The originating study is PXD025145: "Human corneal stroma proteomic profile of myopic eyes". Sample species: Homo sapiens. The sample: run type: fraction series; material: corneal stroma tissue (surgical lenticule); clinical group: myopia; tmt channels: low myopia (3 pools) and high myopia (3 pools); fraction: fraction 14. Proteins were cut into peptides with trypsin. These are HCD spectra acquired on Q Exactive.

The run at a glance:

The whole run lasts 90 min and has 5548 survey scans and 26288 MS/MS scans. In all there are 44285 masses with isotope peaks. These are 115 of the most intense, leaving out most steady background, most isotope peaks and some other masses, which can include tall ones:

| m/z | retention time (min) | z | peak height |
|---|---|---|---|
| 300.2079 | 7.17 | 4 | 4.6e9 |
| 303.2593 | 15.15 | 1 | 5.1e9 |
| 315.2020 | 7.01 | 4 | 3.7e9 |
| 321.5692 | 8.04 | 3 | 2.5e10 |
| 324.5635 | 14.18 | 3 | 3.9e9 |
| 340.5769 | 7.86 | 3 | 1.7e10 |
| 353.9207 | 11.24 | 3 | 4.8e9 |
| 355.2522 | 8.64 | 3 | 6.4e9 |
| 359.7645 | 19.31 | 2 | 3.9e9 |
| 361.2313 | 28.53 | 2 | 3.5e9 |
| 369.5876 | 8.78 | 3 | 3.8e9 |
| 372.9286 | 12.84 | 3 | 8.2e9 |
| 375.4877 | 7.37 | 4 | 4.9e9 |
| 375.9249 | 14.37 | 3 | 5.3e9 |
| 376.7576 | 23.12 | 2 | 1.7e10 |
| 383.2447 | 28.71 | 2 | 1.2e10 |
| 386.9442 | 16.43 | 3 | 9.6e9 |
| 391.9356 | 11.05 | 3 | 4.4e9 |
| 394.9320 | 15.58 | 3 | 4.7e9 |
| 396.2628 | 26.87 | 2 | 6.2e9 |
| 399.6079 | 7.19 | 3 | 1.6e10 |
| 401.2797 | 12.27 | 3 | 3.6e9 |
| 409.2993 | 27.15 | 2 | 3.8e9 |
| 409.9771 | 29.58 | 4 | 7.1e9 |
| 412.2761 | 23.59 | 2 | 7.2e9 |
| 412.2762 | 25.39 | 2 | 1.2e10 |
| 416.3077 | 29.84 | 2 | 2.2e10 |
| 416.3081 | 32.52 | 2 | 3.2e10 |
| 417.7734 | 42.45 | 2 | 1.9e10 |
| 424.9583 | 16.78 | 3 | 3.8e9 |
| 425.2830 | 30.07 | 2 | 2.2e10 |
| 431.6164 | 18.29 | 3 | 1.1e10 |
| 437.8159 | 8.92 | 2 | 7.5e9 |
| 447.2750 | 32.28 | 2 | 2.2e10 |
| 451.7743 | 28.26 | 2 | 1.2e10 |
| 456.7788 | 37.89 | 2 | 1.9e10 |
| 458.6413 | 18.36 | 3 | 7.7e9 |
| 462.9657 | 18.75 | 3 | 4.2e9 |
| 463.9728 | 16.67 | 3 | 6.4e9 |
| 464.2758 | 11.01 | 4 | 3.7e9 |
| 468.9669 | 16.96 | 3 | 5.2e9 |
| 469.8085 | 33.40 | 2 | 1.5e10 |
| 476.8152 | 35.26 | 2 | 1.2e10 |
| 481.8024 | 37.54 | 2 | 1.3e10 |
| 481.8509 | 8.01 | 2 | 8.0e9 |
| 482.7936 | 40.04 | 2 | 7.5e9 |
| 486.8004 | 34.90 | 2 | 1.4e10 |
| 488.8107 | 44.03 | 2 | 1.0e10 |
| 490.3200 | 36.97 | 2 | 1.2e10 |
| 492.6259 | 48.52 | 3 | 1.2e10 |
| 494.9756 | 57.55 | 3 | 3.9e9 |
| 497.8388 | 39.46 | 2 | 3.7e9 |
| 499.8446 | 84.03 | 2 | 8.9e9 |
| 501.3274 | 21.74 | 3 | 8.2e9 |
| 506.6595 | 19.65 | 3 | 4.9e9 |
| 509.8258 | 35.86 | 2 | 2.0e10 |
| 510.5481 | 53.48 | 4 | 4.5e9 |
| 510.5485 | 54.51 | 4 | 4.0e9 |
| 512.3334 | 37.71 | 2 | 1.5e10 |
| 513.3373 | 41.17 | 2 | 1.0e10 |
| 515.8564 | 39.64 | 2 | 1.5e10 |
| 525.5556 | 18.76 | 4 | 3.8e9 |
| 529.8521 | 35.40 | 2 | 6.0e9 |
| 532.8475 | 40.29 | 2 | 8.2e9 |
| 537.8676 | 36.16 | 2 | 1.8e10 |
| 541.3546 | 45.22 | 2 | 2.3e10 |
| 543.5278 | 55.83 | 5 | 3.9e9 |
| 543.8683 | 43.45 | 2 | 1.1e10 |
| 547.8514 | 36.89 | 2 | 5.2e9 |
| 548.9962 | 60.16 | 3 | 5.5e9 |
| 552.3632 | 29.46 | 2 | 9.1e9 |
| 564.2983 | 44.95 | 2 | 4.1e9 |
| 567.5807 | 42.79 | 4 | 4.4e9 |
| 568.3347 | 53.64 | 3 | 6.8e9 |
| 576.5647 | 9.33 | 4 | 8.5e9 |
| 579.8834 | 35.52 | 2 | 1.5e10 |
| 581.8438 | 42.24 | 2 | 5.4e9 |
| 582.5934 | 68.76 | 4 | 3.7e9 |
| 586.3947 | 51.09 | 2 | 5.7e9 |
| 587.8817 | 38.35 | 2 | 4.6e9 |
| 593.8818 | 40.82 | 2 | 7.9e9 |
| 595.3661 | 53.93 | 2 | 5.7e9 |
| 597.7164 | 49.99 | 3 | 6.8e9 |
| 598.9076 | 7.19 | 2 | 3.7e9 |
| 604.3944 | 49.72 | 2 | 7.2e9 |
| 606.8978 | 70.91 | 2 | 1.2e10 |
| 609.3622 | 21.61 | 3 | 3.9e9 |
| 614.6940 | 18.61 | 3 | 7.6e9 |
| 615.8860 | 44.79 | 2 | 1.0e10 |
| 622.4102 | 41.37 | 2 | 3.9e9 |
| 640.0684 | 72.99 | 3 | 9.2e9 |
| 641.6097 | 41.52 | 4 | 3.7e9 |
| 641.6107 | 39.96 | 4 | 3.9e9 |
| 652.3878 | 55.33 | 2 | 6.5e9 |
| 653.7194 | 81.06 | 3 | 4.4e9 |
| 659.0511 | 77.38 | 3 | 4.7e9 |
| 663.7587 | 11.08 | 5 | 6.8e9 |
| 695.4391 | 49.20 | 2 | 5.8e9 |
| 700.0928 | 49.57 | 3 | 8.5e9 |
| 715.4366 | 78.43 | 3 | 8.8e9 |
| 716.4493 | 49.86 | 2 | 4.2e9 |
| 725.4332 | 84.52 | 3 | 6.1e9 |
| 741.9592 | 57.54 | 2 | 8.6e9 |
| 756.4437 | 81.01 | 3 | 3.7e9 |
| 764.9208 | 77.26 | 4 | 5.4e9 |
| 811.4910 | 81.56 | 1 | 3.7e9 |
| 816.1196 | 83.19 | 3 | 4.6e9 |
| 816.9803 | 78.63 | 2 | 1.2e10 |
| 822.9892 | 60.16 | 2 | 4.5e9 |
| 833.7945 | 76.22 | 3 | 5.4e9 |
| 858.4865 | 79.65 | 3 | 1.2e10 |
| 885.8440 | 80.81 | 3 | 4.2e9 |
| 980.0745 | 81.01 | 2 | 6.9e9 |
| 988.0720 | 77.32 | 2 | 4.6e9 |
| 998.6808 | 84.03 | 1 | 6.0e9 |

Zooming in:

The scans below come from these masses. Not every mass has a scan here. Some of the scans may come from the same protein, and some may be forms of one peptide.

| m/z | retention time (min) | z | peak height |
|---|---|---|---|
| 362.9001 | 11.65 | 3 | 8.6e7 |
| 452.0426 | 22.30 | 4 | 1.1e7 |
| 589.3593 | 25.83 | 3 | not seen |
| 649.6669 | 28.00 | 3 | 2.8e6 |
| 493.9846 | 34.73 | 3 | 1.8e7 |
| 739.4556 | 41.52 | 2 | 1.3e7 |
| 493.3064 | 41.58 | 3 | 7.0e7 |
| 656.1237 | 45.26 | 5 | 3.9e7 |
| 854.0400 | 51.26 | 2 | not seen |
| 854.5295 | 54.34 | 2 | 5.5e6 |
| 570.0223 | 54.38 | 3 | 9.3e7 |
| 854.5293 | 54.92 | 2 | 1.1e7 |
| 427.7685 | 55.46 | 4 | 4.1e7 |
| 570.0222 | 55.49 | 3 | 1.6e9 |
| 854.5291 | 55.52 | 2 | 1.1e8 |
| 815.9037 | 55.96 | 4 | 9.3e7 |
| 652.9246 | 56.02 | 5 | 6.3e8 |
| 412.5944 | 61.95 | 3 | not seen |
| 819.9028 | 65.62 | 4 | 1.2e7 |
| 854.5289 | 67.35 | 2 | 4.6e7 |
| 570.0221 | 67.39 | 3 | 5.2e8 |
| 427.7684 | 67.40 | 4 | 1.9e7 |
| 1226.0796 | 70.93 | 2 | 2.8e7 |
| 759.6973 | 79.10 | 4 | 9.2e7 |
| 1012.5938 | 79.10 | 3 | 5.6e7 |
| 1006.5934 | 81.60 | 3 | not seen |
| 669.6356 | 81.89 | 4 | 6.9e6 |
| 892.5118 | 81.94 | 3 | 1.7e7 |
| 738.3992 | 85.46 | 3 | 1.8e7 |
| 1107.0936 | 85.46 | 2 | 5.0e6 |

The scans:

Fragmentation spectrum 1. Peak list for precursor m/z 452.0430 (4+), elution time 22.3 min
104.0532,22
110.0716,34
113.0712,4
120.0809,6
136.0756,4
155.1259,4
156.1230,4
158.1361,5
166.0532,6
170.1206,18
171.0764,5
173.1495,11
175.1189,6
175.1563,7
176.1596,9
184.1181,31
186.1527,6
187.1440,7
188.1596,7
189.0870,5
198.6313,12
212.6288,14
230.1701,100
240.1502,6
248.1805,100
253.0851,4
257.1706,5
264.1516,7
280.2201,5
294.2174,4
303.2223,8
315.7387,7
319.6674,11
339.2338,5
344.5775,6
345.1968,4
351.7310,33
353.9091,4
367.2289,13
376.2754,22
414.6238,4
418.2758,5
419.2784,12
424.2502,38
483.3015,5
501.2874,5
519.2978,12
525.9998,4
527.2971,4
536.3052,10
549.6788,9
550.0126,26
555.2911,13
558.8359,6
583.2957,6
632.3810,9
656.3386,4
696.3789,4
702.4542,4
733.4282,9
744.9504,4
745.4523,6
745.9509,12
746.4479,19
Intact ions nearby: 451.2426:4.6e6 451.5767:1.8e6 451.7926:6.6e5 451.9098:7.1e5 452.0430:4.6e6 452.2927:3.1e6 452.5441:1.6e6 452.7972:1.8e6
Peak annotations:
y1: 376.2754
y2: 536.3052
y4: 746.4479
b1 2+: 294.2174
b2: 702.4542
b2 2+: 351.7310
b3 3+: 353.9091
tag ion: 230.1701
Putative peptide: (+229.16)-K(+229.16)DK(+229.16)PLC(+57.02)K(+229.16)
How sure: very likely, 85%
Source protein: PDZ and LIM domain protein 5 (PDLIM5, Q96HC4)

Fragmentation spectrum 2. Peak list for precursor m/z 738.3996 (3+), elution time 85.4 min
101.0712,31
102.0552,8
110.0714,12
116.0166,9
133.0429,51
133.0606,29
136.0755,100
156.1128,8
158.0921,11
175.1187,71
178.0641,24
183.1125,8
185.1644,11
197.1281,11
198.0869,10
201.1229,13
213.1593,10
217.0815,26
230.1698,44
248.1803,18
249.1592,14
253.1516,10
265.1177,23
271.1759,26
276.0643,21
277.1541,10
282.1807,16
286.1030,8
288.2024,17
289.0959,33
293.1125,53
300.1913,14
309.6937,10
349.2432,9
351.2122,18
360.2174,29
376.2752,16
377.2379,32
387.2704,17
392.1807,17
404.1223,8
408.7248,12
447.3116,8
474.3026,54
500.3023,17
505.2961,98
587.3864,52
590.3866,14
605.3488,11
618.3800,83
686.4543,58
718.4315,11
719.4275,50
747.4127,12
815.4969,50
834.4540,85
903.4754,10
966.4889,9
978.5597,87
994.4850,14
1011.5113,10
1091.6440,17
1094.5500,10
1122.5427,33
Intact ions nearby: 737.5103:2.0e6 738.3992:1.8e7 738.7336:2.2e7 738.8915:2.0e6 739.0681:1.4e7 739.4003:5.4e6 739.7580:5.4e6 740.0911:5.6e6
Peak annotations:
y1: 175.1187
y2: 288.2024
y3: 387.2704
y4: 474.3026
y5: 587.3864
y6: 686.4543
y7: 815.4969
y8: 978.5597
y9: 1091.6440
b1: 377.2379
b2: 505.2961
b3: 618.3800
b4: 719.4275
b5: 834.4540
b6: 994.4850
b7: 1122.5427
y1-NH3: 158.0921
y2-NH3: 271.1759
a1: 349.2432
a3: 590.3866
a6: 966.4889
a7: 1094.5500
internal LS-H2O: 183.1125
internal VL-CO: 185.1644
internal LS: 201.1229
internal VL: 213.1593
internal TD: 217.0815
internal IY-CO: 249.1592
internal YE-CO: 265.1177
internal DC(+57.02): 276.0643
internal IY: 277.1541
internal VLS-H2O: 282.1807
internal C(+57.02)Q: 289.0959
internal YE: 293.1125
internal VLS: 300.1913
internal YEV: 392.1807
internal DC(+57.02)Q: 404.1223
Imm-Q: 101.0712
Imm-E: 102.0552
Imm-C(cam): 133.0429
Imm-Y: 136.0755
tag ion: 230.1698
Putative peptide: (+229.16)-FQLTDC(+57.02)QIYEVLSVIR
How sure: near certain, 99%
Source protein: Dihydropyrimidinase-related protein 2 (DPYSL2, Q16555)

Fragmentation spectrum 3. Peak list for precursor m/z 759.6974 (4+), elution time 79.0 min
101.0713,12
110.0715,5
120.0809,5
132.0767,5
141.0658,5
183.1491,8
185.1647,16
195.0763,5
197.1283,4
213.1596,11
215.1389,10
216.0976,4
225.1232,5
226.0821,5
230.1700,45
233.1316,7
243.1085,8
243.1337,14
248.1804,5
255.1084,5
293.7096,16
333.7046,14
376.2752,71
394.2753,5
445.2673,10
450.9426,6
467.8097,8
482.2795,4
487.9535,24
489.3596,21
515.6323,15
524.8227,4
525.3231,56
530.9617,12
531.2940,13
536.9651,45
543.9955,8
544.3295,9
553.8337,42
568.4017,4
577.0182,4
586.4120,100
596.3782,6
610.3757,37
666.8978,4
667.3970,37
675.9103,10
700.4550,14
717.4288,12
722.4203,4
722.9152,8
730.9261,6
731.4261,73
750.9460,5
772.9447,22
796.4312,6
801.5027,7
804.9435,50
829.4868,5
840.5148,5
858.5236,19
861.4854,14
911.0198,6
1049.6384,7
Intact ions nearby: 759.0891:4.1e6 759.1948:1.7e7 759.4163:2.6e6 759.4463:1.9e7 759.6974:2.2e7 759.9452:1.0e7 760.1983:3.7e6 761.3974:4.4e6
Peak annotations:
y1: 376.2752
y2: 489.3596
y3: 586.4120
y3 2+: 293.7096
y4: 700.4550
y5: 801.5027
y6: 858.5236
b3 2+: 394.2753
b4 2+: 467.8097
b5: 1049.6384
b5 2+: 525.3231
b6 2+: 553.8337
b7 2+: 610.3757
b8 2+: 667.3970
b9 2+: 731.4261
b10 2+: 804.9435
b11 2+: 861.4854
b12 2+: 911.0198
y3-H2O: 568.4017
y6-H2O: 840.5148
b9-H2O 2+: 722.4203
b9-NH3 2+: 722.9152
b10-NH3 2+: 796.4312
internal IV-CO: 185.1647
internal IV: 213.1596
internal IE-CO: 215.1389
internal TN: 216.0976
internal IE-H2O: 225.1232
internal NQ: 243.1085
internal IE: 243.1337
Imm-Q: 101.0713
Imm-F: 120.0809
tag ion: 230.1700
Putative peptide: (+229.16)-K(+229.16)VTFN(+0.98)GLNQM(+15.99)IVIELGTNPLK(+229.16) isolated at M+2
How sure: very likely, 90%
Source protein: Decorin (DCN, P07585)

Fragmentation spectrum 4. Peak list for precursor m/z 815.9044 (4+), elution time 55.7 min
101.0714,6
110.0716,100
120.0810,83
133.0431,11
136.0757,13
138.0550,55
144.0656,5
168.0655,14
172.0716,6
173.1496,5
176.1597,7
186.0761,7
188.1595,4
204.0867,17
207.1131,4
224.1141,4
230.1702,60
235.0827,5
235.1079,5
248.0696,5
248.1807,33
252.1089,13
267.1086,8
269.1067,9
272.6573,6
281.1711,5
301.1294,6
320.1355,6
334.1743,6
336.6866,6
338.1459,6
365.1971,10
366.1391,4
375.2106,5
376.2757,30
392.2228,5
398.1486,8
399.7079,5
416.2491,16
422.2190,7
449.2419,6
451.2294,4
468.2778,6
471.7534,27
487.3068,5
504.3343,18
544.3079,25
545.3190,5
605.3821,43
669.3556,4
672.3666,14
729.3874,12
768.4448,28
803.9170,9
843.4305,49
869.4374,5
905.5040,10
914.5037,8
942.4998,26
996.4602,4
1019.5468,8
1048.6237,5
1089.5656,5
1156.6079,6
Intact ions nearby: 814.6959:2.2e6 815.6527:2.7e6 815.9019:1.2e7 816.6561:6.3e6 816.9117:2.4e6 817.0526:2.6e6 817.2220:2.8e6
Peak annotations:
y1: 376.2757
y2: 504.3343
y3: 605.3821
y4: 768.4448
y5: 905.5040
y6: 1019.5468
y7: 1156.6079
y11 2+: 803.9170
y12 2+: 869.4374
b1: 416.2491
b2: 544.3079
b3: 672.3666
b4: 729.3874
b5: 843.4305
b6: 942.4998
b7: 1089.5656
y2-NH3: 487.3068
a6: 914.5037
internal GN: 172.0716
internal FS-CO: 207.1131
internal HN-CO: 224.1141
internal FS: 235.1079
internal SC(+57.02): 248.0696
internal HN: 252.1089
internal HE: 267.1086
internal MH: 269.1067
internal HY: 301.1294
internal HEA-H2O: 320.1355
internal VFS: 334.1743
internal HEA: 338.1459
internal MHE: 398.1486
internal HEAL: 451.2294
Imm-Q: 101.0714
Imm-H: 110.0716
Imm-F: 120.0810
Imm-C(cam): 133.0431
Imm-Y: 136.0757
tag ion: 230.1702
Putative peptide: (+229.16)-WQQGNVFSC(+57.02)SVMHEALHNHYTQK(+229.16) isolated at M+1
How sure: very likely, 90%
Source protein: Immunoglobulin gamma-1 heavy chain (P0DOX5) (or a close relative)

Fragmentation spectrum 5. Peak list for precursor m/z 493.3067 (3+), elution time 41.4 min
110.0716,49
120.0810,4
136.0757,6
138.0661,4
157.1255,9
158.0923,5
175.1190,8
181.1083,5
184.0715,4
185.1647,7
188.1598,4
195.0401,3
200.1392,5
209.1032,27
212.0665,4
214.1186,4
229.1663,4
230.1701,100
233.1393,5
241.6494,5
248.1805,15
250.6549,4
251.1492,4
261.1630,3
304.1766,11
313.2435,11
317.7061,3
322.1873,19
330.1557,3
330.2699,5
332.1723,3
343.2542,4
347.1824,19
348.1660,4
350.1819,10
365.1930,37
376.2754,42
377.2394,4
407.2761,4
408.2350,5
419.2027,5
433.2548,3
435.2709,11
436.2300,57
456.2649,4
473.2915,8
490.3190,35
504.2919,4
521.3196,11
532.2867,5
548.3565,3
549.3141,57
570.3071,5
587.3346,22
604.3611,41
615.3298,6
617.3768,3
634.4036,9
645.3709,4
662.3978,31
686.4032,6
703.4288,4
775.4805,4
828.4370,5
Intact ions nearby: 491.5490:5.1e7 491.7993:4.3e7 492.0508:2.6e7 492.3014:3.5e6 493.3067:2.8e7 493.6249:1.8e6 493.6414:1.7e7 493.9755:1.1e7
Peak annotations:
y1: 376.2754
y2: 490.3190
y3: 604.3611
y4: 703.4288
b3: 365.1930
b4: 436.2300
b5: 549.3141
b6: 662.3978
b7: 775.4805
y2-NH3: 473.2915
y3-NH3: 587.3346
y4-NH3: 686.4032
y9-NH3 2+: 617.3768
b3-H2O: 347.1824
b3-NH3: 348.1660
b4-NH3: 419.2027
b5-NH3: 532.2867
b6-NH3: 645.3709
a2: 200.1392
a4: 408.2350
a5: 521.3196
a6: 634.4036
internal HA-CO: 181.1083
internal HA: 209.1032
internal VN: 214.1186
internal LH: 251.1492
internal LHA: 322.1873
internal LHAL: 435.2709
Imm-H: 110.0716
tag ion: 230.1701
Putative peptide: NLHALILVNNK(+229.16)
How sure: near certain, 99%
Source protein: Decorin (DCN, P07585)

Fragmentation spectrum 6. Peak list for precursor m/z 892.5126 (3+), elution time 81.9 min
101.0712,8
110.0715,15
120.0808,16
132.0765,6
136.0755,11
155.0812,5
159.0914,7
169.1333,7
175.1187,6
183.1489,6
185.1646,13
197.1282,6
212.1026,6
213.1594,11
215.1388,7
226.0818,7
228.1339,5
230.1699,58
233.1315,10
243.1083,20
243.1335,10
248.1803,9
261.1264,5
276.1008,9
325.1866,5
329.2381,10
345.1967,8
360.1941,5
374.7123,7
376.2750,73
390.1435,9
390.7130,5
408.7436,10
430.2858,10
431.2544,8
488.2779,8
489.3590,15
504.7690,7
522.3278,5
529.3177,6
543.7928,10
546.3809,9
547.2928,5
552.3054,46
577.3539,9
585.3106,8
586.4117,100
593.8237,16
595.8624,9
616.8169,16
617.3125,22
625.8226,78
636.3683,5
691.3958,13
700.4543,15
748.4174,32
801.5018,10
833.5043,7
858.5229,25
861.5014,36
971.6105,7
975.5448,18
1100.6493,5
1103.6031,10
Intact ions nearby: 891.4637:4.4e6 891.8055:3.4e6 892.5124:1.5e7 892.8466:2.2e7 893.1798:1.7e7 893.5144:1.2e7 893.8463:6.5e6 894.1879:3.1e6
Peak annotations:
y1: 376.2750
y2: 489.3590
y3: 586.4117
y4: 700.4543
y5: 801.5018
y6: 858.5229
y7: 971.6105
y8: 1100.6493
b1: 329.2381
b2: 430.2858
b3: 577.3539
b4: 691.3958
b5: 748.4174
b6: 861.5014
b7: 975.5448
b8: 1103.6031
a6: 833.5043
internal IV-CO: 185.1646
internal NP: 212.1026
internal IV: 213.1594
internal IE-CO: 215.1388
internal LN: 228.1339
internal M(+15.99)I-CO: 233.1315
internal NQ: 243.1083
internal IE: 243.1335
internal M(+15.99)I: 261.1264
internal QM(+15.99): 276.1008
internal NPL: 325.1866
internal M(+15.99)IV: 360.1941
internal NQM(+15.99): 390.1435
Imm-Q: 101.0712
Imm-F: 120.0808
tag ion: 230.1699
Putative peptide: (+229.16)-VTFNGLNQM(+15.99)IVIELGTNPLK(+229.16)
How sure: near certain, 99%
Source protein: Decorin (DCN, P07585)

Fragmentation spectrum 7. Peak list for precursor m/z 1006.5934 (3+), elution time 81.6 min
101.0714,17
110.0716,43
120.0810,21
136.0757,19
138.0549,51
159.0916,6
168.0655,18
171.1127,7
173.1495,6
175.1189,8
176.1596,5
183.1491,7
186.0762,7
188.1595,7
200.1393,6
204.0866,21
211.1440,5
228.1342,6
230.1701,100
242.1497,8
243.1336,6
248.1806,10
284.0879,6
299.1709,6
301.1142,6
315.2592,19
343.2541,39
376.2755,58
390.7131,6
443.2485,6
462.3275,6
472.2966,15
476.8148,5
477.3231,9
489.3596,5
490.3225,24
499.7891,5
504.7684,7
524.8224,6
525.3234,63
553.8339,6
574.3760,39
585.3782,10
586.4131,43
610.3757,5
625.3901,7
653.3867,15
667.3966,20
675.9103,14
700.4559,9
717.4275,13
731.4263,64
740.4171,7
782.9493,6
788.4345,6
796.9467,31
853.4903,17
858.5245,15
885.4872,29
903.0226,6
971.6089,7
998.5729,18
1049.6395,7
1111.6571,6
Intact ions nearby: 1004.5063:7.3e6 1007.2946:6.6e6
Against scan 6, the neutral mass is about 342.24 Da heavier. Recurring here: scan 6's y1, y2, y3, y4, y6 and y7.
Peak annotations:
y1: 376.2755
y2: 489.3596
y3: 586.4131
y4: 700.4559
y6: 858.5245
y7: 971.6089
b5: 1049.6395
b5 2+: 525.3234
b6 2+: 553.8339
b7 2+: 610.3757
b8 2+: 667.3966
b9 2+: 731.4263
b10 2+: 796.9467
b11 2+: 853.4903
b12 2+: 903.0226
b10-NH3 2+: 788.4345
Imm-Q: 101.0714
Imm-F: 120.0810
tag ion: 230.1701
Putative peptide: (+229.16)-K(+229.16)VTFN(+0.98)GLNQMIVIELGTNPLK(+229.16)
How sure: very likely, 95%
Source protein: Decorin (DCN, P07585)

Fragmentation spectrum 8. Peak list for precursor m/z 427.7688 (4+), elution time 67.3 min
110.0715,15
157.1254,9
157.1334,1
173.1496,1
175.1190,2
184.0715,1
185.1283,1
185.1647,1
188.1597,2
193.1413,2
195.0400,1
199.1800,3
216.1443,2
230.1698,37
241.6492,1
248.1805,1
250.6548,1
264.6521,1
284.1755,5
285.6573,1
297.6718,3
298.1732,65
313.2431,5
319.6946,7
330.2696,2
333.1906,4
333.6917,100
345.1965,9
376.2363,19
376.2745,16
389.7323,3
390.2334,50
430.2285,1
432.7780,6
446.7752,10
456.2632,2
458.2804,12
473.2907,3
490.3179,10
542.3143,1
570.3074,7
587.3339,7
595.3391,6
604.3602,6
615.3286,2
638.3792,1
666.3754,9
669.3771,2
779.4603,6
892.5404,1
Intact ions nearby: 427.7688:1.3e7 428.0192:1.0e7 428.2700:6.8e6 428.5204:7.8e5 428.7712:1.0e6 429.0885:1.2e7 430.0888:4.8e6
Against scan 5, this peptide measures about 230.15 Da heavier. Recurring here: that scan's y1, y2 and y3. Shifted by that mass: that scan's b3 to 595.3391, b4 to 666.3754, b5 to 779.4603, b6 to 892.5404.
Peak annotations:
y1: 376.2745
y2: 490.3179
y3: 604.3602
b1: 345.1965
b2: 458.2804
b3: 595.3391
b3 2+: 298.1732
b4: 666.3754
b4 2+: 333.6917
b5: 779.4603
b5 2+: 390.2334
b6: 892.5404
b6 2+: 446.7752
y2-NH3: 473.2907
y3-NH3: 587.3339
a4: 638.3792
internal AL-CO: 157.1334
internal AL: 185.1283
Imm-H: 110.0715
tag ion: 230.1698
Putative peptide: (+229.16)-N(+0.98)LHALILVNNK(+229.16)
How sure: near certain, 99%
Source protein: Decorin (DCN, P07585)

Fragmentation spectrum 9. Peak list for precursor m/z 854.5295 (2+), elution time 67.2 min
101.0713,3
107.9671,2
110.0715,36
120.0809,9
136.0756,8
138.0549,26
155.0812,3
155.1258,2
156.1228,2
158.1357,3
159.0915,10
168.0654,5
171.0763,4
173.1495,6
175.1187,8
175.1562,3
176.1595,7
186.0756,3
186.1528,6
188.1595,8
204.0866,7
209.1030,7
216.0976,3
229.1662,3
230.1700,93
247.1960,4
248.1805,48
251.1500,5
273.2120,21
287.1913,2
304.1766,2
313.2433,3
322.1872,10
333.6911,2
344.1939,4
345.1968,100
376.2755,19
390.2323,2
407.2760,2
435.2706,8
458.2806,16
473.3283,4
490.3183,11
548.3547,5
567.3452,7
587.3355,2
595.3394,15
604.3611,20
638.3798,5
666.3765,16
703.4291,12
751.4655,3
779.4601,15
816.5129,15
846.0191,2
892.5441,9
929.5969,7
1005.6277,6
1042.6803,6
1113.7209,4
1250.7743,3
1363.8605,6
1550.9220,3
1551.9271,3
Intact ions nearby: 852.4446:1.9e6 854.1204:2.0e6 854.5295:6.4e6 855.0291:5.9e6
Same neutral mass as scan 8, at another charge and at about the same time. Recurring here: that scan's b3, b4, b5, b5 2+, b6, y1, y2 and y3.
Peak annotations:
y1: 376.2755
y2: 490.3183
y3: 604.3611
y4: 703.4291
y5: 816.5129
y6: 929.5969
y7: 1042.6803
y8: 1113.7209
y9: 1250.7743
y10: 1363.8605
b1: 345.1968
b2: 458.2806
b3: 595.3394
b4: 666.3765
b5: 779.4601
b5 2+: 390.2323
b6: 892.5441
b7: 1005.6277
y3-NH3: 587.3355
a3: 567.3452
a4: 638.3798
a5: 751.4655
prec-NH3 2+: 846.0191
internal HA: 209.1030
internal LH: 251.1500
internal LHA: 322.1872
internal LHAL: 435.2706
Imm-H: 110.0715
tag ion: 230.1700
Putative peptide: (+229.16)-N(+0.98)LHALILVNNK(+229.16)
How sure: near certain, 99%
Source protein: Decorin (DCN, P07585)

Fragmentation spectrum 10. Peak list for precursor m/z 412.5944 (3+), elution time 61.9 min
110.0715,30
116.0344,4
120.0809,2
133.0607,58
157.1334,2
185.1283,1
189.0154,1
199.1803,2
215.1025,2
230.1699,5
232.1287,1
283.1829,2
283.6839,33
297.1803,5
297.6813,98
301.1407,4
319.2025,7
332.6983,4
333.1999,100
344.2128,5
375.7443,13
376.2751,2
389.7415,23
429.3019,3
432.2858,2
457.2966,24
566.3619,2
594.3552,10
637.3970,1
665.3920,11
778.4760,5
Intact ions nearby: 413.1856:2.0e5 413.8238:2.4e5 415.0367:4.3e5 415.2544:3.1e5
Peak annotations:
y1: 133.0607
y2: 232.1287
b1: 344.2128
b2: 457.2966
b3: 594.3552
b3 2+: 297.6813
b4: 665.3920
b4 2+: 333.1999
b5: 778.4760
b5 2+: 389.7415
y1-NH3: 116.0344
y2-NH3: 215.1025
a2: 429.3019
a3: 566.3619
a4: 637.3970
internal AL-CO: 157.1334
internal AL: 185.1283
Imm-H: 110.0715
tag ion: 230.1699
Putative peptide: (+229.16)-NLHALILVN
How sure: near certain, 99%
Source protein: Decorin (DCN, P07585)

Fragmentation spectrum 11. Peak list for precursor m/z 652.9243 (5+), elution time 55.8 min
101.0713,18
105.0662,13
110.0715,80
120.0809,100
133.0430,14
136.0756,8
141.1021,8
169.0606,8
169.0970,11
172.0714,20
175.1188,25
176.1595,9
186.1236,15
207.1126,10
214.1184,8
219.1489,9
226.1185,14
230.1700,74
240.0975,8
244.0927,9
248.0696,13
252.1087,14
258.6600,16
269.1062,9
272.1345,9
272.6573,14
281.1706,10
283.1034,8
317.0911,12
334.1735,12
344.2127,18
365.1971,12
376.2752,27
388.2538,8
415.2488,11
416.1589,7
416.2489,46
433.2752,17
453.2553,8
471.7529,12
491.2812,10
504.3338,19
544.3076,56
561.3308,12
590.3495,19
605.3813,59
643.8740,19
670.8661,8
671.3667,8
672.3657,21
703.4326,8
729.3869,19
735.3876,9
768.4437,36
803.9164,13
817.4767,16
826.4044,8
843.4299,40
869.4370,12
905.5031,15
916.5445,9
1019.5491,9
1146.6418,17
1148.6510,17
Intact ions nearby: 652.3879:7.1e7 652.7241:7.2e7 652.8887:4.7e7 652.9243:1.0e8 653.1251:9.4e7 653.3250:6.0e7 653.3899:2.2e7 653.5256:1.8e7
Peak annotations:
y1: 376.2752
y2: 504.3338
y3: 605.3813
y4: 768.4437
y5: 905.5031
y5 2+: 453.2553
y6: 1019.5491
y9 2+: 670.8661
y10 2+: 735.3876
y11 2+: 803.9164
y12 2+: 869.4370
b1: 416.2489
b2: 544.3076
b3: 672.3657
b4: 729.3869
b5: 843.4299
b5-NH3: 826.4044
a1: 388.2538
internal GN: 172.0714
internal NV-CO: 186.1236
internal NV: 214.1184
internal SC(+57.02): 248.0696
internal HN: 252.1087
internal MH: 269.1062
internal VFS: 334.1735
Imm-Q: 101.0713
Imm-H: 110.0715
Imm-F: 120.0809
Imm-C(cam): 133.0430
Imm-Y: 136.0756
tag ion: 230.1700
y9 2+ iso1: 671.3667
Putative peptide: (+229.16)-WQQGNVFSC(+57.02)SVMHEALHNHYTQK(+229.16) isolated at M+1
How sure: very likely, 90%
Source protein: Immunoglobulin gamma-1 heavy chain (P0DOX5) (or a close relative)

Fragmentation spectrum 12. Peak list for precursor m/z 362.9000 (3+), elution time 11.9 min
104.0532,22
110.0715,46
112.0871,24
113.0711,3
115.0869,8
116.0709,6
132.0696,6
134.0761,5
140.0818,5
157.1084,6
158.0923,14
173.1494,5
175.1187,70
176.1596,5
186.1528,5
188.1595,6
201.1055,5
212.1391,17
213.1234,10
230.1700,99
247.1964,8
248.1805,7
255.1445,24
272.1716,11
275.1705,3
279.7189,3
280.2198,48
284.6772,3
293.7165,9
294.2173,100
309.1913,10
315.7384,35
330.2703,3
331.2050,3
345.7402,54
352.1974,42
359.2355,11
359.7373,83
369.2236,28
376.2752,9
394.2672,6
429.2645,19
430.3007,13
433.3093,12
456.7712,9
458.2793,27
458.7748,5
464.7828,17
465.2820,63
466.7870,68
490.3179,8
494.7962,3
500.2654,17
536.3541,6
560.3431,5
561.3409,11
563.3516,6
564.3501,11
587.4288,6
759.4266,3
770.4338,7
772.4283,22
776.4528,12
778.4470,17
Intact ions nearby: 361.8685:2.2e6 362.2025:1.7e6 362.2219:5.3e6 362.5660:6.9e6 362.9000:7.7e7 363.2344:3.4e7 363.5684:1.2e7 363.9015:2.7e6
Peak annotations: none made
Putative peptide: none found

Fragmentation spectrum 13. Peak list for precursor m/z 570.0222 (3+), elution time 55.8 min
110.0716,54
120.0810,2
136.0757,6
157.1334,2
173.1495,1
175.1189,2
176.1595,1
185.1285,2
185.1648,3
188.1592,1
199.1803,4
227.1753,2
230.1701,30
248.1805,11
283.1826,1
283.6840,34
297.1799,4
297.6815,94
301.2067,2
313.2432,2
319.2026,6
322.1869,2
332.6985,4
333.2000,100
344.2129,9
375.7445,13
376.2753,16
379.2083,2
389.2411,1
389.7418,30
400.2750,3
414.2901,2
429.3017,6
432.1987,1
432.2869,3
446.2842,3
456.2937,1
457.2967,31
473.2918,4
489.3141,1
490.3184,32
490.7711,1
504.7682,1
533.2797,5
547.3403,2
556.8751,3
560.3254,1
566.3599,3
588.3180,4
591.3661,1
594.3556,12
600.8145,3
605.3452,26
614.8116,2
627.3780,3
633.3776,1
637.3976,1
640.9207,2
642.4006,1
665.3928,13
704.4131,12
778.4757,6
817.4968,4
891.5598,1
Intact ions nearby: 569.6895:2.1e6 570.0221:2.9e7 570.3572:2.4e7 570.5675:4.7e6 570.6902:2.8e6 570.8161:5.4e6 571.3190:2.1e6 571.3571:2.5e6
Relative to scan 10, the neutral mass is about 472.28 Da heavier. The peaks in common include that scan's b1, b2, b3, b3 2+, b4, b4 2+, b5 and b5 2+. Shifted by that mass: scan 10's y1 to 605.3452 (y3 here), y2 to 704.4131 (y4 here).
Peak annotations:
y1: 376.2753
y2: 490.3184
y3: 605.3452
y4: 704.4131
y5: 817.4968
b1: 344.2129
b2: 457.2967
b3: 594.3556
b3 2+: 297.6815
b4: 665.3928
b4 2+: 333.2000
b5: 778.4757
b5 2+: 389.7418
b6: 891.5598
b6 2+: 446.2842
y2-NH3: 473.2918
y3-NH3: 588.3180
a2: 429.3017
a3: 566.3599
a4: 637.3976
internal AL-CO: 157.1334
internal AL: 185.1285
internal LI-CO: 199.1803
internal LI: 227.1753
internal LHA: 322.1869
Imm-H: 110.0716
tag ion: 230.1701
Putative peptide: (+229.16)-NLHALILVN(+0.98)NK(+229.16)
How sure: near certain, 98%
Source protein: Decorin (DCN, P07585)

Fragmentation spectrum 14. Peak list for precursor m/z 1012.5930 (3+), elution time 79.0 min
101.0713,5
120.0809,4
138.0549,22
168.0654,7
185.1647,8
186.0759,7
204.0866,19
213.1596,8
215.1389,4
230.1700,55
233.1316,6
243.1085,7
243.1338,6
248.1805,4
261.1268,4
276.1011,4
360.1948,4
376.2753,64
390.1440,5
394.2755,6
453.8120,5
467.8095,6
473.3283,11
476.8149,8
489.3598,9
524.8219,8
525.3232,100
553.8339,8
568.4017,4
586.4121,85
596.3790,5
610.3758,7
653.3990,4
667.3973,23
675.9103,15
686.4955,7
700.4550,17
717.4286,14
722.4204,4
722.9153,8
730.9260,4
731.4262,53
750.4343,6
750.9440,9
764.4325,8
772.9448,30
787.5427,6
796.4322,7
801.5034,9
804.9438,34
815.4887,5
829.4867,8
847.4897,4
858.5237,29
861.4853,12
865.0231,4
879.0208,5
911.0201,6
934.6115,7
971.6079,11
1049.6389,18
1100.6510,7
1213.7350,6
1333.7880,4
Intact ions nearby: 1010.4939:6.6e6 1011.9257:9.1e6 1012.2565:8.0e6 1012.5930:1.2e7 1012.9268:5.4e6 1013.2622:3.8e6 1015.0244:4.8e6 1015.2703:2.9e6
Peak annotations:
y1: 376.2753
y2: 489.3598
y3: 586.4121
y4: 700.4550
y5: 801.5034
y6: 858.5237
y7: 971.6079
y8: 1100.6510
y9: 1213.7350
b2: 686.4955
b3: 787.5427
b3 2+: 394.2755
b4: 934.6115
b4 2+: 467.8095
b5: 1049.6389
b5 2+: 525.3232
b6 2+: 553.8339
b7 2+: 610.3758
b8: 1333.7880
b8 2+: 667.3973
b9 2+: 731.4262
b10 2+: 804.9438
b11 2+: 861.4853
b12 2+: 911.0201
y3-H2O: 568.4017
b9-H2O 2+: 722.4204
b9-NH3 2+: 722.9153
b10-NH3 2+: 796.4322
internal IV-CO: 185.1647
internal IV: 213.1596
internal IE-CO: 215.1389
internal M(+15.99)I-CO: 233.1316
internal NQ: 243.1085
internal IE: 243.1338
internal M(+15.99)I: 261.1268
internal QM(+15.99): 276.1011
internal M(+15.99)IV: 360.1948
internal NQM(+15.99): 390.1440
Imm-Q: 101.0713
Imm-F: 120.0809
tag ion: 230.1700
Putative peptide: (+229.16)-K(+229.16)VTFN(+0.98)GLNQM(+15.99)IVIELGTNPLK(+229.16) isolated at M+2
How sure: very likely, 90%
Source protein: Decorin (DCN, P07585)

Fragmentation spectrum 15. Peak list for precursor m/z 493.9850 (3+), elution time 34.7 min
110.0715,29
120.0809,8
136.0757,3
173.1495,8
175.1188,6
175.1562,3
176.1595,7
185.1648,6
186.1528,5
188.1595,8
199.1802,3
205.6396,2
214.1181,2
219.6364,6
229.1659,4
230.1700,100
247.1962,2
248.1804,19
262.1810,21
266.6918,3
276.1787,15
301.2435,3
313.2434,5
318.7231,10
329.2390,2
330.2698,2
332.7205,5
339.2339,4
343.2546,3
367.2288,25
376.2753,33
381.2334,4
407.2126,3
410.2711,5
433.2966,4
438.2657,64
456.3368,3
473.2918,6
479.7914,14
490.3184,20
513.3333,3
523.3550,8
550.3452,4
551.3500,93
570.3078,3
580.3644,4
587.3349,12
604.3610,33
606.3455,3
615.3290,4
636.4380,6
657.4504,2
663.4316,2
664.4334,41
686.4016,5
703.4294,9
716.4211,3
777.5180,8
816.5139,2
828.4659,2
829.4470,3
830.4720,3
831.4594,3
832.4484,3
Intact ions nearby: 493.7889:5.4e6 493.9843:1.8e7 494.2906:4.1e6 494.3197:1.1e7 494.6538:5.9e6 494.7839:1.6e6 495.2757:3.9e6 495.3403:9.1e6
Against scan 5, this peptide measures about 2.03 Da heavier. The peaks in common include scan 5's y1, y2, y3 and y4. Shifted by that mass: that scan's b3 to 367.2288 (b1 here), b4 to 438.2657 (b2 here), b5 to 551.3500 (b3 here), b6 to 664.4334 (b4 here), b7 to 777.5180 (b5 here).
Peak annotations:
y1: 376.2753
y2: 490.3184
y3: 604.3610
y4: 703.4294
y5: 816.5139
b1: 367.2288
b2: 438.2657
b2 2+: 219.6364
b3: 551.3500
b3 2+: 276.1787
b4: 664.4334
b4 2+: 332.7205
b5: 777.5180
y2-NH3: 473.2918
y3-NH3: 587.3349
y4-NH3: 686.4016
y7-NH3 2+: 513.3333
a1: 339.2339
a2: 410.2711
a3: 523.3550
a4: 636.4380
internal VN: 214.1181
Imm-H: 110.0715
tag ion: 230.1700
Putative peptide: (+229.16)-HALILVNNK(+229.16)
How sure: near certain, 99%
Source protein: Decorin (DCN, P07585)

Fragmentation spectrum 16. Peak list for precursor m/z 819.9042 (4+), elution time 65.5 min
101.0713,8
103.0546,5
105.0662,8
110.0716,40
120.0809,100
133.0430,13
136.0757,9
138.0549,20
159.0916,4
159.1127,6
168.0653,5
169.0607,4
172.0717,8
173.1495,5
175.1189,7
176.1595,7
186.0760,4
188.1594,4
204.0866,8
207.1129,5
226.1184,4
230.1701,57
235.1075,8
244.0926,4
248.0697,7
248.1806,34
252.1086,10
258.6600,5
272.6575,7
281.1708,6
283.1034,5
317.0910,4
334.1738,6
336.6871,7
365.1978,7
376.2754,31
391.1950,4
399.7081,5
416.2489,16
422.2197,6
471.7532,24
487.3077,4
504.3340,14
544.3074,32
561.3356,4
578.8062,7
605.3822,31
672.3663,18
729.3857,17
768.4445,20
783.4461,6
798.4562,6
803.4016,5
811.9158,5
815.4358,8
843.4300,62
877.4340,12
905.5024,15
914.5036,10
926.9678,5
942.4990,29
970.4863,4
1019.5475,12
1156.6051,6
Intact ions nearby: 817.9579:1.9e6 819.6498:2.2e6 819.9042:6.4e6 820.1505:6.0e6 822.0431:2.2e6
Peak annotations:
y1: 376.2754
y2: 504.3340
y3: 605.3822
y4: 768.4445
y5: 905.5024
y6: 1019.5475
y7: 1156.6051
y7 2+: 578.8062
y12 2+: 877.4340
y13 2+: 926.9678
y14 2+: 970.4863
b1: 416.2489
b2: 544.3074
b3: 672.3663
b4: 729.3857
b5: 843.4300
b6: 942.4990
y2-NH3: 487.3077
a5: 815.4358
a6: 914.5036
internal GN: 172.0717
internal FS-CO: 207.1129
internal FS: 235.1075
internal SC(+57.02): 248.0697
internal HN: 252.1086
internal VFS: 334.1738
Imm-Q: 101.0713
Imm-H: 110.0716
Imm-F: 120.0809
Imm-C(cam): 133.0430
Imm-Y: 136.0757
Imm-W: 159.0916
tag ion: 230.1701
Putative peptide: (+229.16)-WQQGNVFSC(+57.02)SVM(+15.99)HEALHNHYTQK(+229.16) isolated at M+1
How sure: very likely, 90%
Source protein: Immunoglobulin gamma-1 heavy chain (P0DOX5) (or a close relative)

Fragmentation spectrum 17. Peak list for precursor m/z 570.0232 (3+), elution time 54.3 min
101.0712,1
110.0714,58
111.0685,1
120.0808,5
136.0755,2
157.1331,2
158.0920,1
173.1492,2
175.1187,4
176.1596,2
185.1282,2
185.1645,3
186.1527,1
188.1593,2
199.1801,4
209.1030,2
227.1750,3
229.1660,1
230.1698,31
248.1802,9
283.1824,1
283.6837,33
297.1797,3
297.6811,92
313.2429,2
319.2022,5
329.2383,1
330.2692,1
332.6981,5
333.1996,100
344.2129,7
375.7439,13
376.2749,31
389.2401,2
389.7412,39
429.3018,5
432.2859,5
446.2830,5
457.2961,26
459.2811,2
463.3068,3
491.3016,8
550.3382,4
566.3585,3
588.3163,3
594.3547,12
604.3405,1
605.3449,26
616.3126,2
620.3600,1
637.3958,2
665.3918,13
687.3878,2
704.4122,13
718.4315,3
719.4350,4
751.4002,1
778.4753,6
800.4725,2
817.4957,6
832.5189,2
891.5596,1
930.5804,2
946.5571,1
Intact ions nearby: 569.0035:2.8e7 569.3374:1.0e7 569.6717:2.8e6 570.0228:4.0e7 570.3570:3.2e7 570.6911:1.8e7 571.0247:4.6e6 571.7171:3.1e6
Same precursor as scan 13, but 2 min earlier. A modification may sit on another residue here, which would move the fragments between the two sites. Shared peaks include that scan's b5, b5 2+, b6, b6 2+, y1, y3, y4 and y5.
Peak annotations:
y1: 376.2749
y2: 491.3016
y3: 605.3449
y4: 704.4122
y5: 817.4957
y6: 930.5804
b1: 344.2129
b2: 457.2961
b3: 594.3547
b3 2+: 297.6811
b4: 665.3918
b4 2+: 333.1996
b5: 778.4753
b5 2+: 389.7412
b6: 891.5596
b6 2+: 446.2830
y3-NH3: 588.3163
y4-NH3: 687.3878
y5-NH3: 800.4725
a2: 429.3018
a3: 566.3585
a4: 637.3958
internal AL-CO: 157.1331
internal AL: 185.1282
internal LI-CO: 199.1801
internal HA: 209.1030
internal LI: 227.1750
Imm-H: 110.0714
tag ion: 230.1698
Putative peptide: (+229.16)-NLHALILVNN(+0.98)K(+229.16)
How sure: near certain, 99%
Source protein: Decorin (DCN, P07585)

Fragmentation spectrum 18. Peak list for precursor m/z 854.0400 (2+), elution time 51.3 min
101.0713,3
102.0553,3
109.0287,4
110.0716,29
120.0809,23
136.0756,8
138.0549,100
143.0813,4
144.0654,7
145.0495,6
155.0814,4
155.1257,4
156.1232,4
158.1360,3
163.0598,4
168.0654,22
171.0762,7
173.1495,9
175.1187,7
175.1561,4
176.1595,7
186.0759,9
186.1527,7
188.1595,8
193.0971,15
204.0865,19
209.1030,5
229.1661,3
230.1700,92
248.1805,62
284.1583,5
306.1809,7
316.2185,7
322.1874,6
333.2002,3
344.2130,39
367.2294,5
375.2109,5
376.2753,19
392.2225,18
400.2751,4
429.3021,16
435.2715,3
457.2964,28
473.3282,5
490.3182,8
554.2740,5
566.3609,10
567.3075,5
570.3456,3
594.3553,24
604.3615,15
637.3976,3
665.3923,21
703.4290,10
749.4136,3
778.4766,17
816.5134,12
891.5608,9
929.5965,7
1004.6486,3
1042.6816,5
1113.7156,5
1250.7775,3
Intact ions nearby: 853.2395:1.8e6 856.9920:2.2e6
Against scan 5, the neutral mass is about 229.17 Da heavier. The peaks in common include scan 5's y1, y2, y3 and y4. Shifted by that mass: scan 5's b3 to 594.3553, b4 to 665.3923, b5 to 778.4766, b6 to 891.5608, b7 to 1004.6486.
Peak annotations:
y1: 376.2753
y2: 490.3182
y3: 604.3615
y4: 703.4290
y5: 816.5134
y6: 929.5965
y7: 1042.6816
y8: 1113.7156
y9: 1250.7775
b1: 344.2130
b2: 457.2964
b3: 594.3553
b4: 665.3923
b5: 778.4766
b6: 891.5608
b7: 1004.6486
a1: 316.2185
a2: 429.3021
a3: 566.3609
a4: 637.3976
internal LHA: 322.1874
internal LHAL: 435.2715
Imm-H: 110.0716
tag ion: 230.1700
Putative peptide: (+229.16)-NLHALILVNNK(+229.16)
How sure: near certain, 99%
Source protein: Decorin (DCN, P07585)

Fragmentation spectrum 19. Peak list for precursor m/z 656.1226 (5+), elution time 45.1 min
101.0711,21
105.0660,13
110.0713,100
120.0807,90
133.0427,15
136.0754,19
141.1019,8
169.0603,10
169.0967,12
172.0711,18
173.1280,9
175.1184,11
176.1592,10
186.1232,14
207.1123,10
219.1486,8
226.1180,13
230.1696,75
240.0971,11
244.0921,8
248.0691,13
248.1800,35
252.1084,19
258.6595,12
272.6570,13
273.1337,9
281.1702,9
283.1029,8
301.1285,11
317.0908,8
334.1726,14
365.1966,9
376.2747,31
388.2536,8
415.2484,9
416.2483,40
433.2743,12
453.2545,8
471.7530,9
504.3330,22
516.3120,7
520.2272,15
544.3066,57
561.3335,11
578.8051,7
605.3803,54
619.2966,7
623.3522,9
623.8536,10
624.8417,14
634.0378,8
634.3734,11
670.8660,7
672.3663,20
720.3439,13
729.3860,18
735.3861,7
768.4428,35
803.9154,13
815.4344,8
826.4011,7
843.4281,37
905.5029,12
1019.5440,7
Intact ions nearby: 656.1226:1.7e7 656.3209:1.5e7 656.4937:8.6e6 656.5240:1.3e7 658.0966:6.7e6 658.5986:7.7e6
Peak annotations:
y1: 376.2747
y2: 504.3330
y3: 605.3803
y4: 768.4428
y5: 905.5029
y5 2+: 453.2545
y6: 1019.5440
y7 2+: 578.8051
y9 2+: 670.8660
y10 2+: 735.3861
y11 2+: 803.9154
b1: 416.2483
b2: 544.3066
b3: 672.3663
b4: 729.3860
b5: 843.4281
b5-NH3: 826.4011
a1: 388.2536
a2: 516.3120
a5: 815.4344
internal GN: 172.0711
internal SC(+57.02): 248.0691
internal HN: 252.1084
internal HY-CO: 273.1337
internal HY: 301.1285
internal VFS: 334.1726
Imm-Q: 101.0711
Imm-H: 110.0713
Imm-F: 120.0807
Imm-C(cam): 133.0427
Imm-Y: 136.0754
tag ion: 230.1696
Putative peptide: (+229.16)-WQQGNVFSC(+57.02)SVM(+15.99)HEALHNHYTQK(+229.16) isolated at M+1
How sure: very likely, 90%
Source protein: Immunoglobulin gamma-1 heavy chain (P0DOX5) (or a close relative)

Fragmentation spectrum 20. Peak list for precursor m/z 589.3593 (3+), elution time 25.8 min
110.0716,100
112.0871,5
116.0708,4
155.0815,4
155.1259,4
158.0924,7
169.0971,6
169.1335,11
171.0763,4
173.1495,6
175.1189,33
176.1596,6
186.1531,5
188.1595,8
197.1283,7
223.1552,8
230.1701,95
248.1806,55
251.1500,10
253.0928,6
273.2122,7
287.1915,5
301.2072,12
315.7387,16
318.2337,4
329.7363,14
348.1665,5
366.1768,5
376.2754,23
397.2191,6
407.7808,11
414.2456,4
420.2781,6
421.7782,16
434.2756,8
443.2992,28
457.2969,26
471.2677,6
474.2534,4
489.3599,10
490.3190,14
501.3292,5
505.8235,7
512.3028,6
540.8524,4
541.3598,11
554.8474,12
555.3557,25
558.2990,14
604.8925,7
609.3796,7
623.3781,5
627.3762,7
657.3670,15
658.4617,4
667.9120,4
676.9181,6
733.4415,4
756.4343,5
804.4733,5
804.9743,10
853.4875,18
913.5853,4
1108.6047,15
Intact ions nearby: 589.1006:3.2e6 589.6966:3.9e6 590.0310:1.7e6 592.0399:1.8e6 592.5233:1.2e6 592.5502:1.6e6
Peak annotations:
y1: 175.1189
y4: 414.2456
y5: 471.2677
y6: 558.2990
y7: 657.3670
y8: 756.4343
y9: 853.4875
y12: 1108.6047
y13 2+: 733.4415
b1: 301.2072
b2: 658.4617
b2 2+: 329.7363
b4 2+: 421.7782
b5: 913.5853
b5 2+: 457.2969
b6 2+: 505.8235
b7 2+: 555.3557
b8 2+: 604.8925
b10 2+: 676.9181
y1-NH3: 158.0924
y4-NH3: 397.2191
b10-H2O 2+: 667.9120
a1: 273.2122
Imm-R-NH3: 112.0871
tag ion: 230.1701
Putative peptide: (+229.16)-AK(+229.16)PSAPVVSGPAAR
How sure: near certain, 99%
Source protein: Tyrosine-protein phosphatase non-receptor type substrate 1 (SIRPA, P78324) (or a close relative)

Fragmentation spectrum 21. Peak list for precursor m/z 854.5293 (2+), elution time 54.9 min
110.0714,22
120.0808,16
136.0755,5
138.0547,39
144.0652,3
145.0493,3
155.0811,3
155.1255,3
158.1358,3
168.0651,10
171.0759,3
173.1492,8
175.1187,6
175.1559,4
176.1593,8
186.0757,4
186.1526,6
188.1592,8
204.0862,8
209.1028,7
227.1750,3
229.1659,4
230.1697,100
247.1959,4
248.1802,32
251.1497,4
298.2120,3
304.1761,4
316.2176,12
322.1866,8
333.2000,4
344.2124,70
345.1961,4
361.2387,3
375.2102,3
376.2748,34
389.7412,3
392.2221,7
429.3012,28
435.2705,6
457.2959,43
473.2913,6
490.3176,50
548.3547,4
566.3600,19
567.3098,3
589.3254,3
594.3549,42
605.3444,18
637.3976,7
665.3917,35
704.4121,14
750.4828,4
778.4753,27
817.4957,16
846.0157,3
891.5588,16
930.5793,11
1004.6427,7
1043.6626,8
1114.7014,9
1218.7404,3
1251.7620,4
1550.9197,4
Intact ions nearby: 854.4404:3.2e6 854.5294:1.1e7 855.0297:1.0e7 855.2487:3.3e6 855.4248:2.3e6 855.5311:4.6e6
The same neutral mass as scan 13, at another charge. The peaks in common include that scan's b5, b5 2+, b6, y1, y2, y3, y4 and y5.
Peak annotations:
y1: 376.2748
y2: 490.3176
y3: 605.3444
y4: 704.4121
y5: 817.4957
y6: 930.5793
y7: 1043.6626
y8: 1114.7014
y9: 1251.7620
b1: 344.2124
b2: 457.2959
b3: 594.3549
b4: 665.3917
b5: 778.4753
b5 2+: 389.7412
b6: 891.5588
b7: 1004.6427
b9: 1218.7404
y2-NH3: 473.2913
a1: 316.2176
a2: 429.3012
a3: 566.3600
a4: 637.3976
a5: 750.4828
prec-NH3 2+: 846.0157
internal HA: 209.1028
internal LI: 227.1750
internal LH: 251.1497
internal ALI: 298.2120
internal LHA: 322.1866
internal LHAL: 435.2705
Imm-H: 110.0714
tag ion: 230.1697
Putative peptide: (+229.16)-NLHALILVN(+0.98)NK(+229.16)
How sure: near certain, 99%
Source protein: Decorin (DCN, P07585)

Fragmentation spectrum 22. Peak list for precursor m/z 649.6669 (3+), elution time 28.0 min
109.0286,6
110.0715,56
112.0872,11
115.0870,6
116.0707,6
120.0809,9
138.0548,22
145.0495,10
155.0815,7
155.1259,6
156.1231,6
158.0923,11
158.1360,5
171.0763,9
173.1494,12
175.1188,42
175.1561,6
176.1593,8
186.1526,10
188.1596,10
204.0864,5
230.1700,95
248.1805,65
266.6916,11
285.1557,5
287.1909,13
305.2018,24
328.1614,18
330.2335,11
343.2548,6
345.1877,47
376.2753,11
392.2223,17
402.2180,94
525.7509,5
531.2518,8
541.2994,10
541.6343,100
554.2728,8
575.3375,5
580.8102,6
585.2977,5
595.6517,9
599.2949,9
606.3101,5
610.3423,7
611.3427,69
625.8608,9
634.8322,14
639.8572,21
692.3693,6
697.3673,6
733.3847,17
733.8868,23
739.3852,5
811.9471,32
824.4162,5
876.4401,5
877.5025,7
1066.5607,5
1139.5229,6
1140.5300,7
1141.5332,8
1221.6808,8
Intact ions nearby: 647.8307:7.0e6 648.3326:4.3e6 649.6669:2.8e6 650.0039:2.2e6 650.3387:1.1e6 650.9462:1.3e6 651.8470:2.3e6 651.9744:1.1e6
Peak annotations: none made
Putative peptide: no reliable match

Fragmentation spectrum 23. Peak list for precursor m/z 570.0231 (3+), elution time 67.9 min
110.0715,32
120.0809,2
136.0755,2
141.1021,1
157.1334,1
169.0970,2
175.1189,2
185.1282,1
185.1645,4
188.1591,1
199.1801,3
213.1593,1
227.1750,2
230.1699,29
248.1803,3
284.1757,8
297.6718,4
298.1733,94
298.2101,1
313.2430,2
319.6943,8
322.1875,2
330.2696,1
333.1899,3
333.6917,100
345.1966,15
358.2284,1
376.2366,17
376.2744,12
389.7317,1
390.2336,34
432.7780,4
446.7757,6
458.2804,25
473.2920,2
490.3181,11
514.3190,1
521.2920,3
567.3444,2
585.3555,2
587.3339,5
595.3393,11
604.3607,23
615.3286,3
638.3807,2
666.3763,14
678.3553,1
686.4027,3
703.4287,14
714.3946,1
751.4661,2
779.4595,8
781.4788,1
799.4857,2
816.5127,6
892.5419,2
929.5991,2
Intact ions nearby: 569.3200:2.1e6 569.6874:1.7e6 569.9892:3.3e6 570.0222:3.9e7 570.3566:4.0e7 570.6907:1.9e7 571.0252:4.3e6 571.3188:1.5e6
Same neutral mass as scan 8, at another charge. Recurring here: scan 8's b4 2+, b5, b5 2+, b6, b6 2+, y1, y2 and y3.
Peak annotations:
y1: 376.2744
y2: 490.3181
y3: 604.3607
y4: 703.4287
y5: 816.5127
y6: 929.5991
b1: 345.1966
b2: 458.2804
b3: 595.3393
b3 2+: 298.1733
b4: 666.3763
b4 2+: 333.6917
b5: 779.4595
b5 2+: 390.2336
b6: 892.5419
b6 2+: 446.7757
y2-NH3: 473.2920
y3-NH3: 587.3339
y4-NH3: 686.4027
y5-NH3: 799.4857
a3: 567.3444
a4: 638.3807
a5: 751.4661
internal AL-CO: 157.1334
internal AL: 185.1282
internal LV-CO: 185.1645
internal LI-CO: 199.1801
internal LV: 213.1593
internal LI: 227.1750
internal ALI: 298.2101
internal LHA: 322.1875
Imm-H: 110.0715
tag ion: 230.1699
Putative peptide: (+229.16)-N(+0.98)LHALILVNNK(+229.16)
How sure: near certain, 99%
Source protein: Decorin (DCN, P07585)

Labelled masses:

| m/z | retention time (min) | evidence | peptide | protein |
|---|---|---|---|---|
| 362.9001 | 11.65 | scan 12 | no label | - |
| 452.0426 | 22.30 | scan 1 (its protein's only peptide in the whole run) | (+229.16)-K(+229.16)DK(+229.16)PLC(+57.02)K(+229.16) | PDLIM5 (rests on one peptide) |
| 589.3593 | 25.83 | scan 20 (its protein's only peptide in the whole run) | (+229.16)-AK(+229.16)PSAPVVSGPAAR | SIRPA (or a close relative) (rests on one peptide) |
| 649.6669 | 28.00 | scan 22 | no label | - |
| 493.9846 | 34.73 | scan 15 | (+229.16)-HALILVNNK(+229.16) | DCN |
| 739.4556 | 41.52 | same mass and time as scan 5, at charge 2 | NLHALILVNNK(+229.16) | DCN |
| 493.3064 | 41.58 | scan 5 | NLHALILVNNK(+229.16) | DCN |
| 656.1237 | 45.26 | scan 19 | (+229.16)-WQQGNVFSC(+57.02)SVM(+15.99)HEALHNHYTQK(+229.16) isolated at M+1 | Immunoglobulin gamma-1 heavy chain (P0DOX5) (or a close relative) |
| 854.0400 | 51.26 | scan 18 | (+229.16)-NLHALILVNNK(+229.16) | DCN |
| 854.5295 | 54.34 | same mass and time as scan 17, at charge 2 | (+229.16)-NLHALILVNN(+0.98)K(+229.16) | DCN |
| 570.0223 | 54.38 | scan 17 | (+229.16)-NLHALILVNN(+0.98)K(+229.16) | DCN |
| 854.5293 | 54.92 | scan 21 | (+229.16)-NLHALILVN(+0.98)NK(+229.16) | DCN |
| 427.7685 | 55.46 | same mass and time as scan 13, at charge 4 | (+229.16)-NLHALILVN(+0.98)NK(+229.16) | DCN |
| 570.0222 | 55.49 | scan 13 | (+229.16)-NLHALILVN(+0.98)NK(+229.16) | DCN |
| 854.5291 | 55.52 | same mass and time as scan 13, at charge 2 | (+229.16)-NLHALILVN(+0.98)NK(+229.16) | DCN |
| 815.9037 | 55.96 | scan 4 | (+229.16)-WQQGNVFSC(+57.02)SVMHEALHNHYTQK(+229.16) isolated at M+1 | Immunoglobulin gamma-1 heavy chain (P0DOX5) (or a close relative) |
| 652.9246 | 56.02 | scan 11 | (+229.16)-WQQGNVFSC(+57.02)SVMHEALHNHYTQK(+229.16) isolated at M+1 | Immunoglobulin gamma-1 heavy chain (P0DOX5) (or a close relative) |
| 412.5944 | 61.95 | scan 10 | (+229.16)-NLHALILVN | DCN |
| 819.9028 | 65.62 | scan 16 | (+229.16)-WQQGNVFSC(+57.02)SVM(+15.99)HEALHNHYTQK(+229.16) isolated at M+1 | Immunoglobulin gamma-1 heavy chain (P0DOX5) (or a close relative) |
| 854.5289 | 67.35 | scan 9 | (+229.16)-N(+0.98)LHALILVNNK(+229.16) | DCN |
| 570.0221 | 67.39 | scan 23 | (+229.16)-N(+0.98)LHALILVNNK(+229.16) | DCN |
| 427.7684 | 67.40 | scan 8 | (+229.16)-N(+0.98)LHALILVNNK(+229.16) | DCN |
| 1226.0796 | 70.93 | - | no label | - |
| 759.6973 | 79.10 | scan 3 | (+229.16)-K(+229.16)VTFN(+0.98)GLNQM(+15.99)IVIELGTNPLK(+229.16) isolated at M+2 | DCN |
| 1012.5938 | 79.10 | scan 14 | (+229.16)-K(+229.16)VTFN(+0.98)GLNQM(+15.99)IVIELGTNPLK(+229.16) isolated at M+2 | DCN |
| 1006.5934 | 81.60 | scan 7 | (+229.16)-K(+229.16)VTFN(+0.98)GLNQMIVIELGTNPLK(+229.16) | DCN |
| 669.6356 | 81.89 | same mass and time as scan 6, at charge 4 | (+229.16)-VTFNGLNQM(+15.99)IVIELGTNPLK(+229.16) | DCN |
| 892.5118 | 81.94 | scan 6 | (+229.16)-VTFNGLNQM(+15.99)IVIELGTNPLK(+229.16) | DCN |
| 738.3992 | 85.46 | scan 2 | (+229.16)-FQLTDC(+57.02)QIYEVLSVIR | DPYSL2 |
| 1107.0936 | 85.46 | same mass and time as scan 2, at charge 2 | (+229.16)-FQLTDC(+57.02)QIYEVLSVIR | DPYSL2 |

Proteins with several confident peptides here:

- Scans 3, 5, 6, 7, 8, 9, 10, 13, 14, 15, 17, 18, 21 and 23: 5 peptides of Decorin (DCN, P07585). These scans cover residues 106-116 and 167-187 of its 359 residues.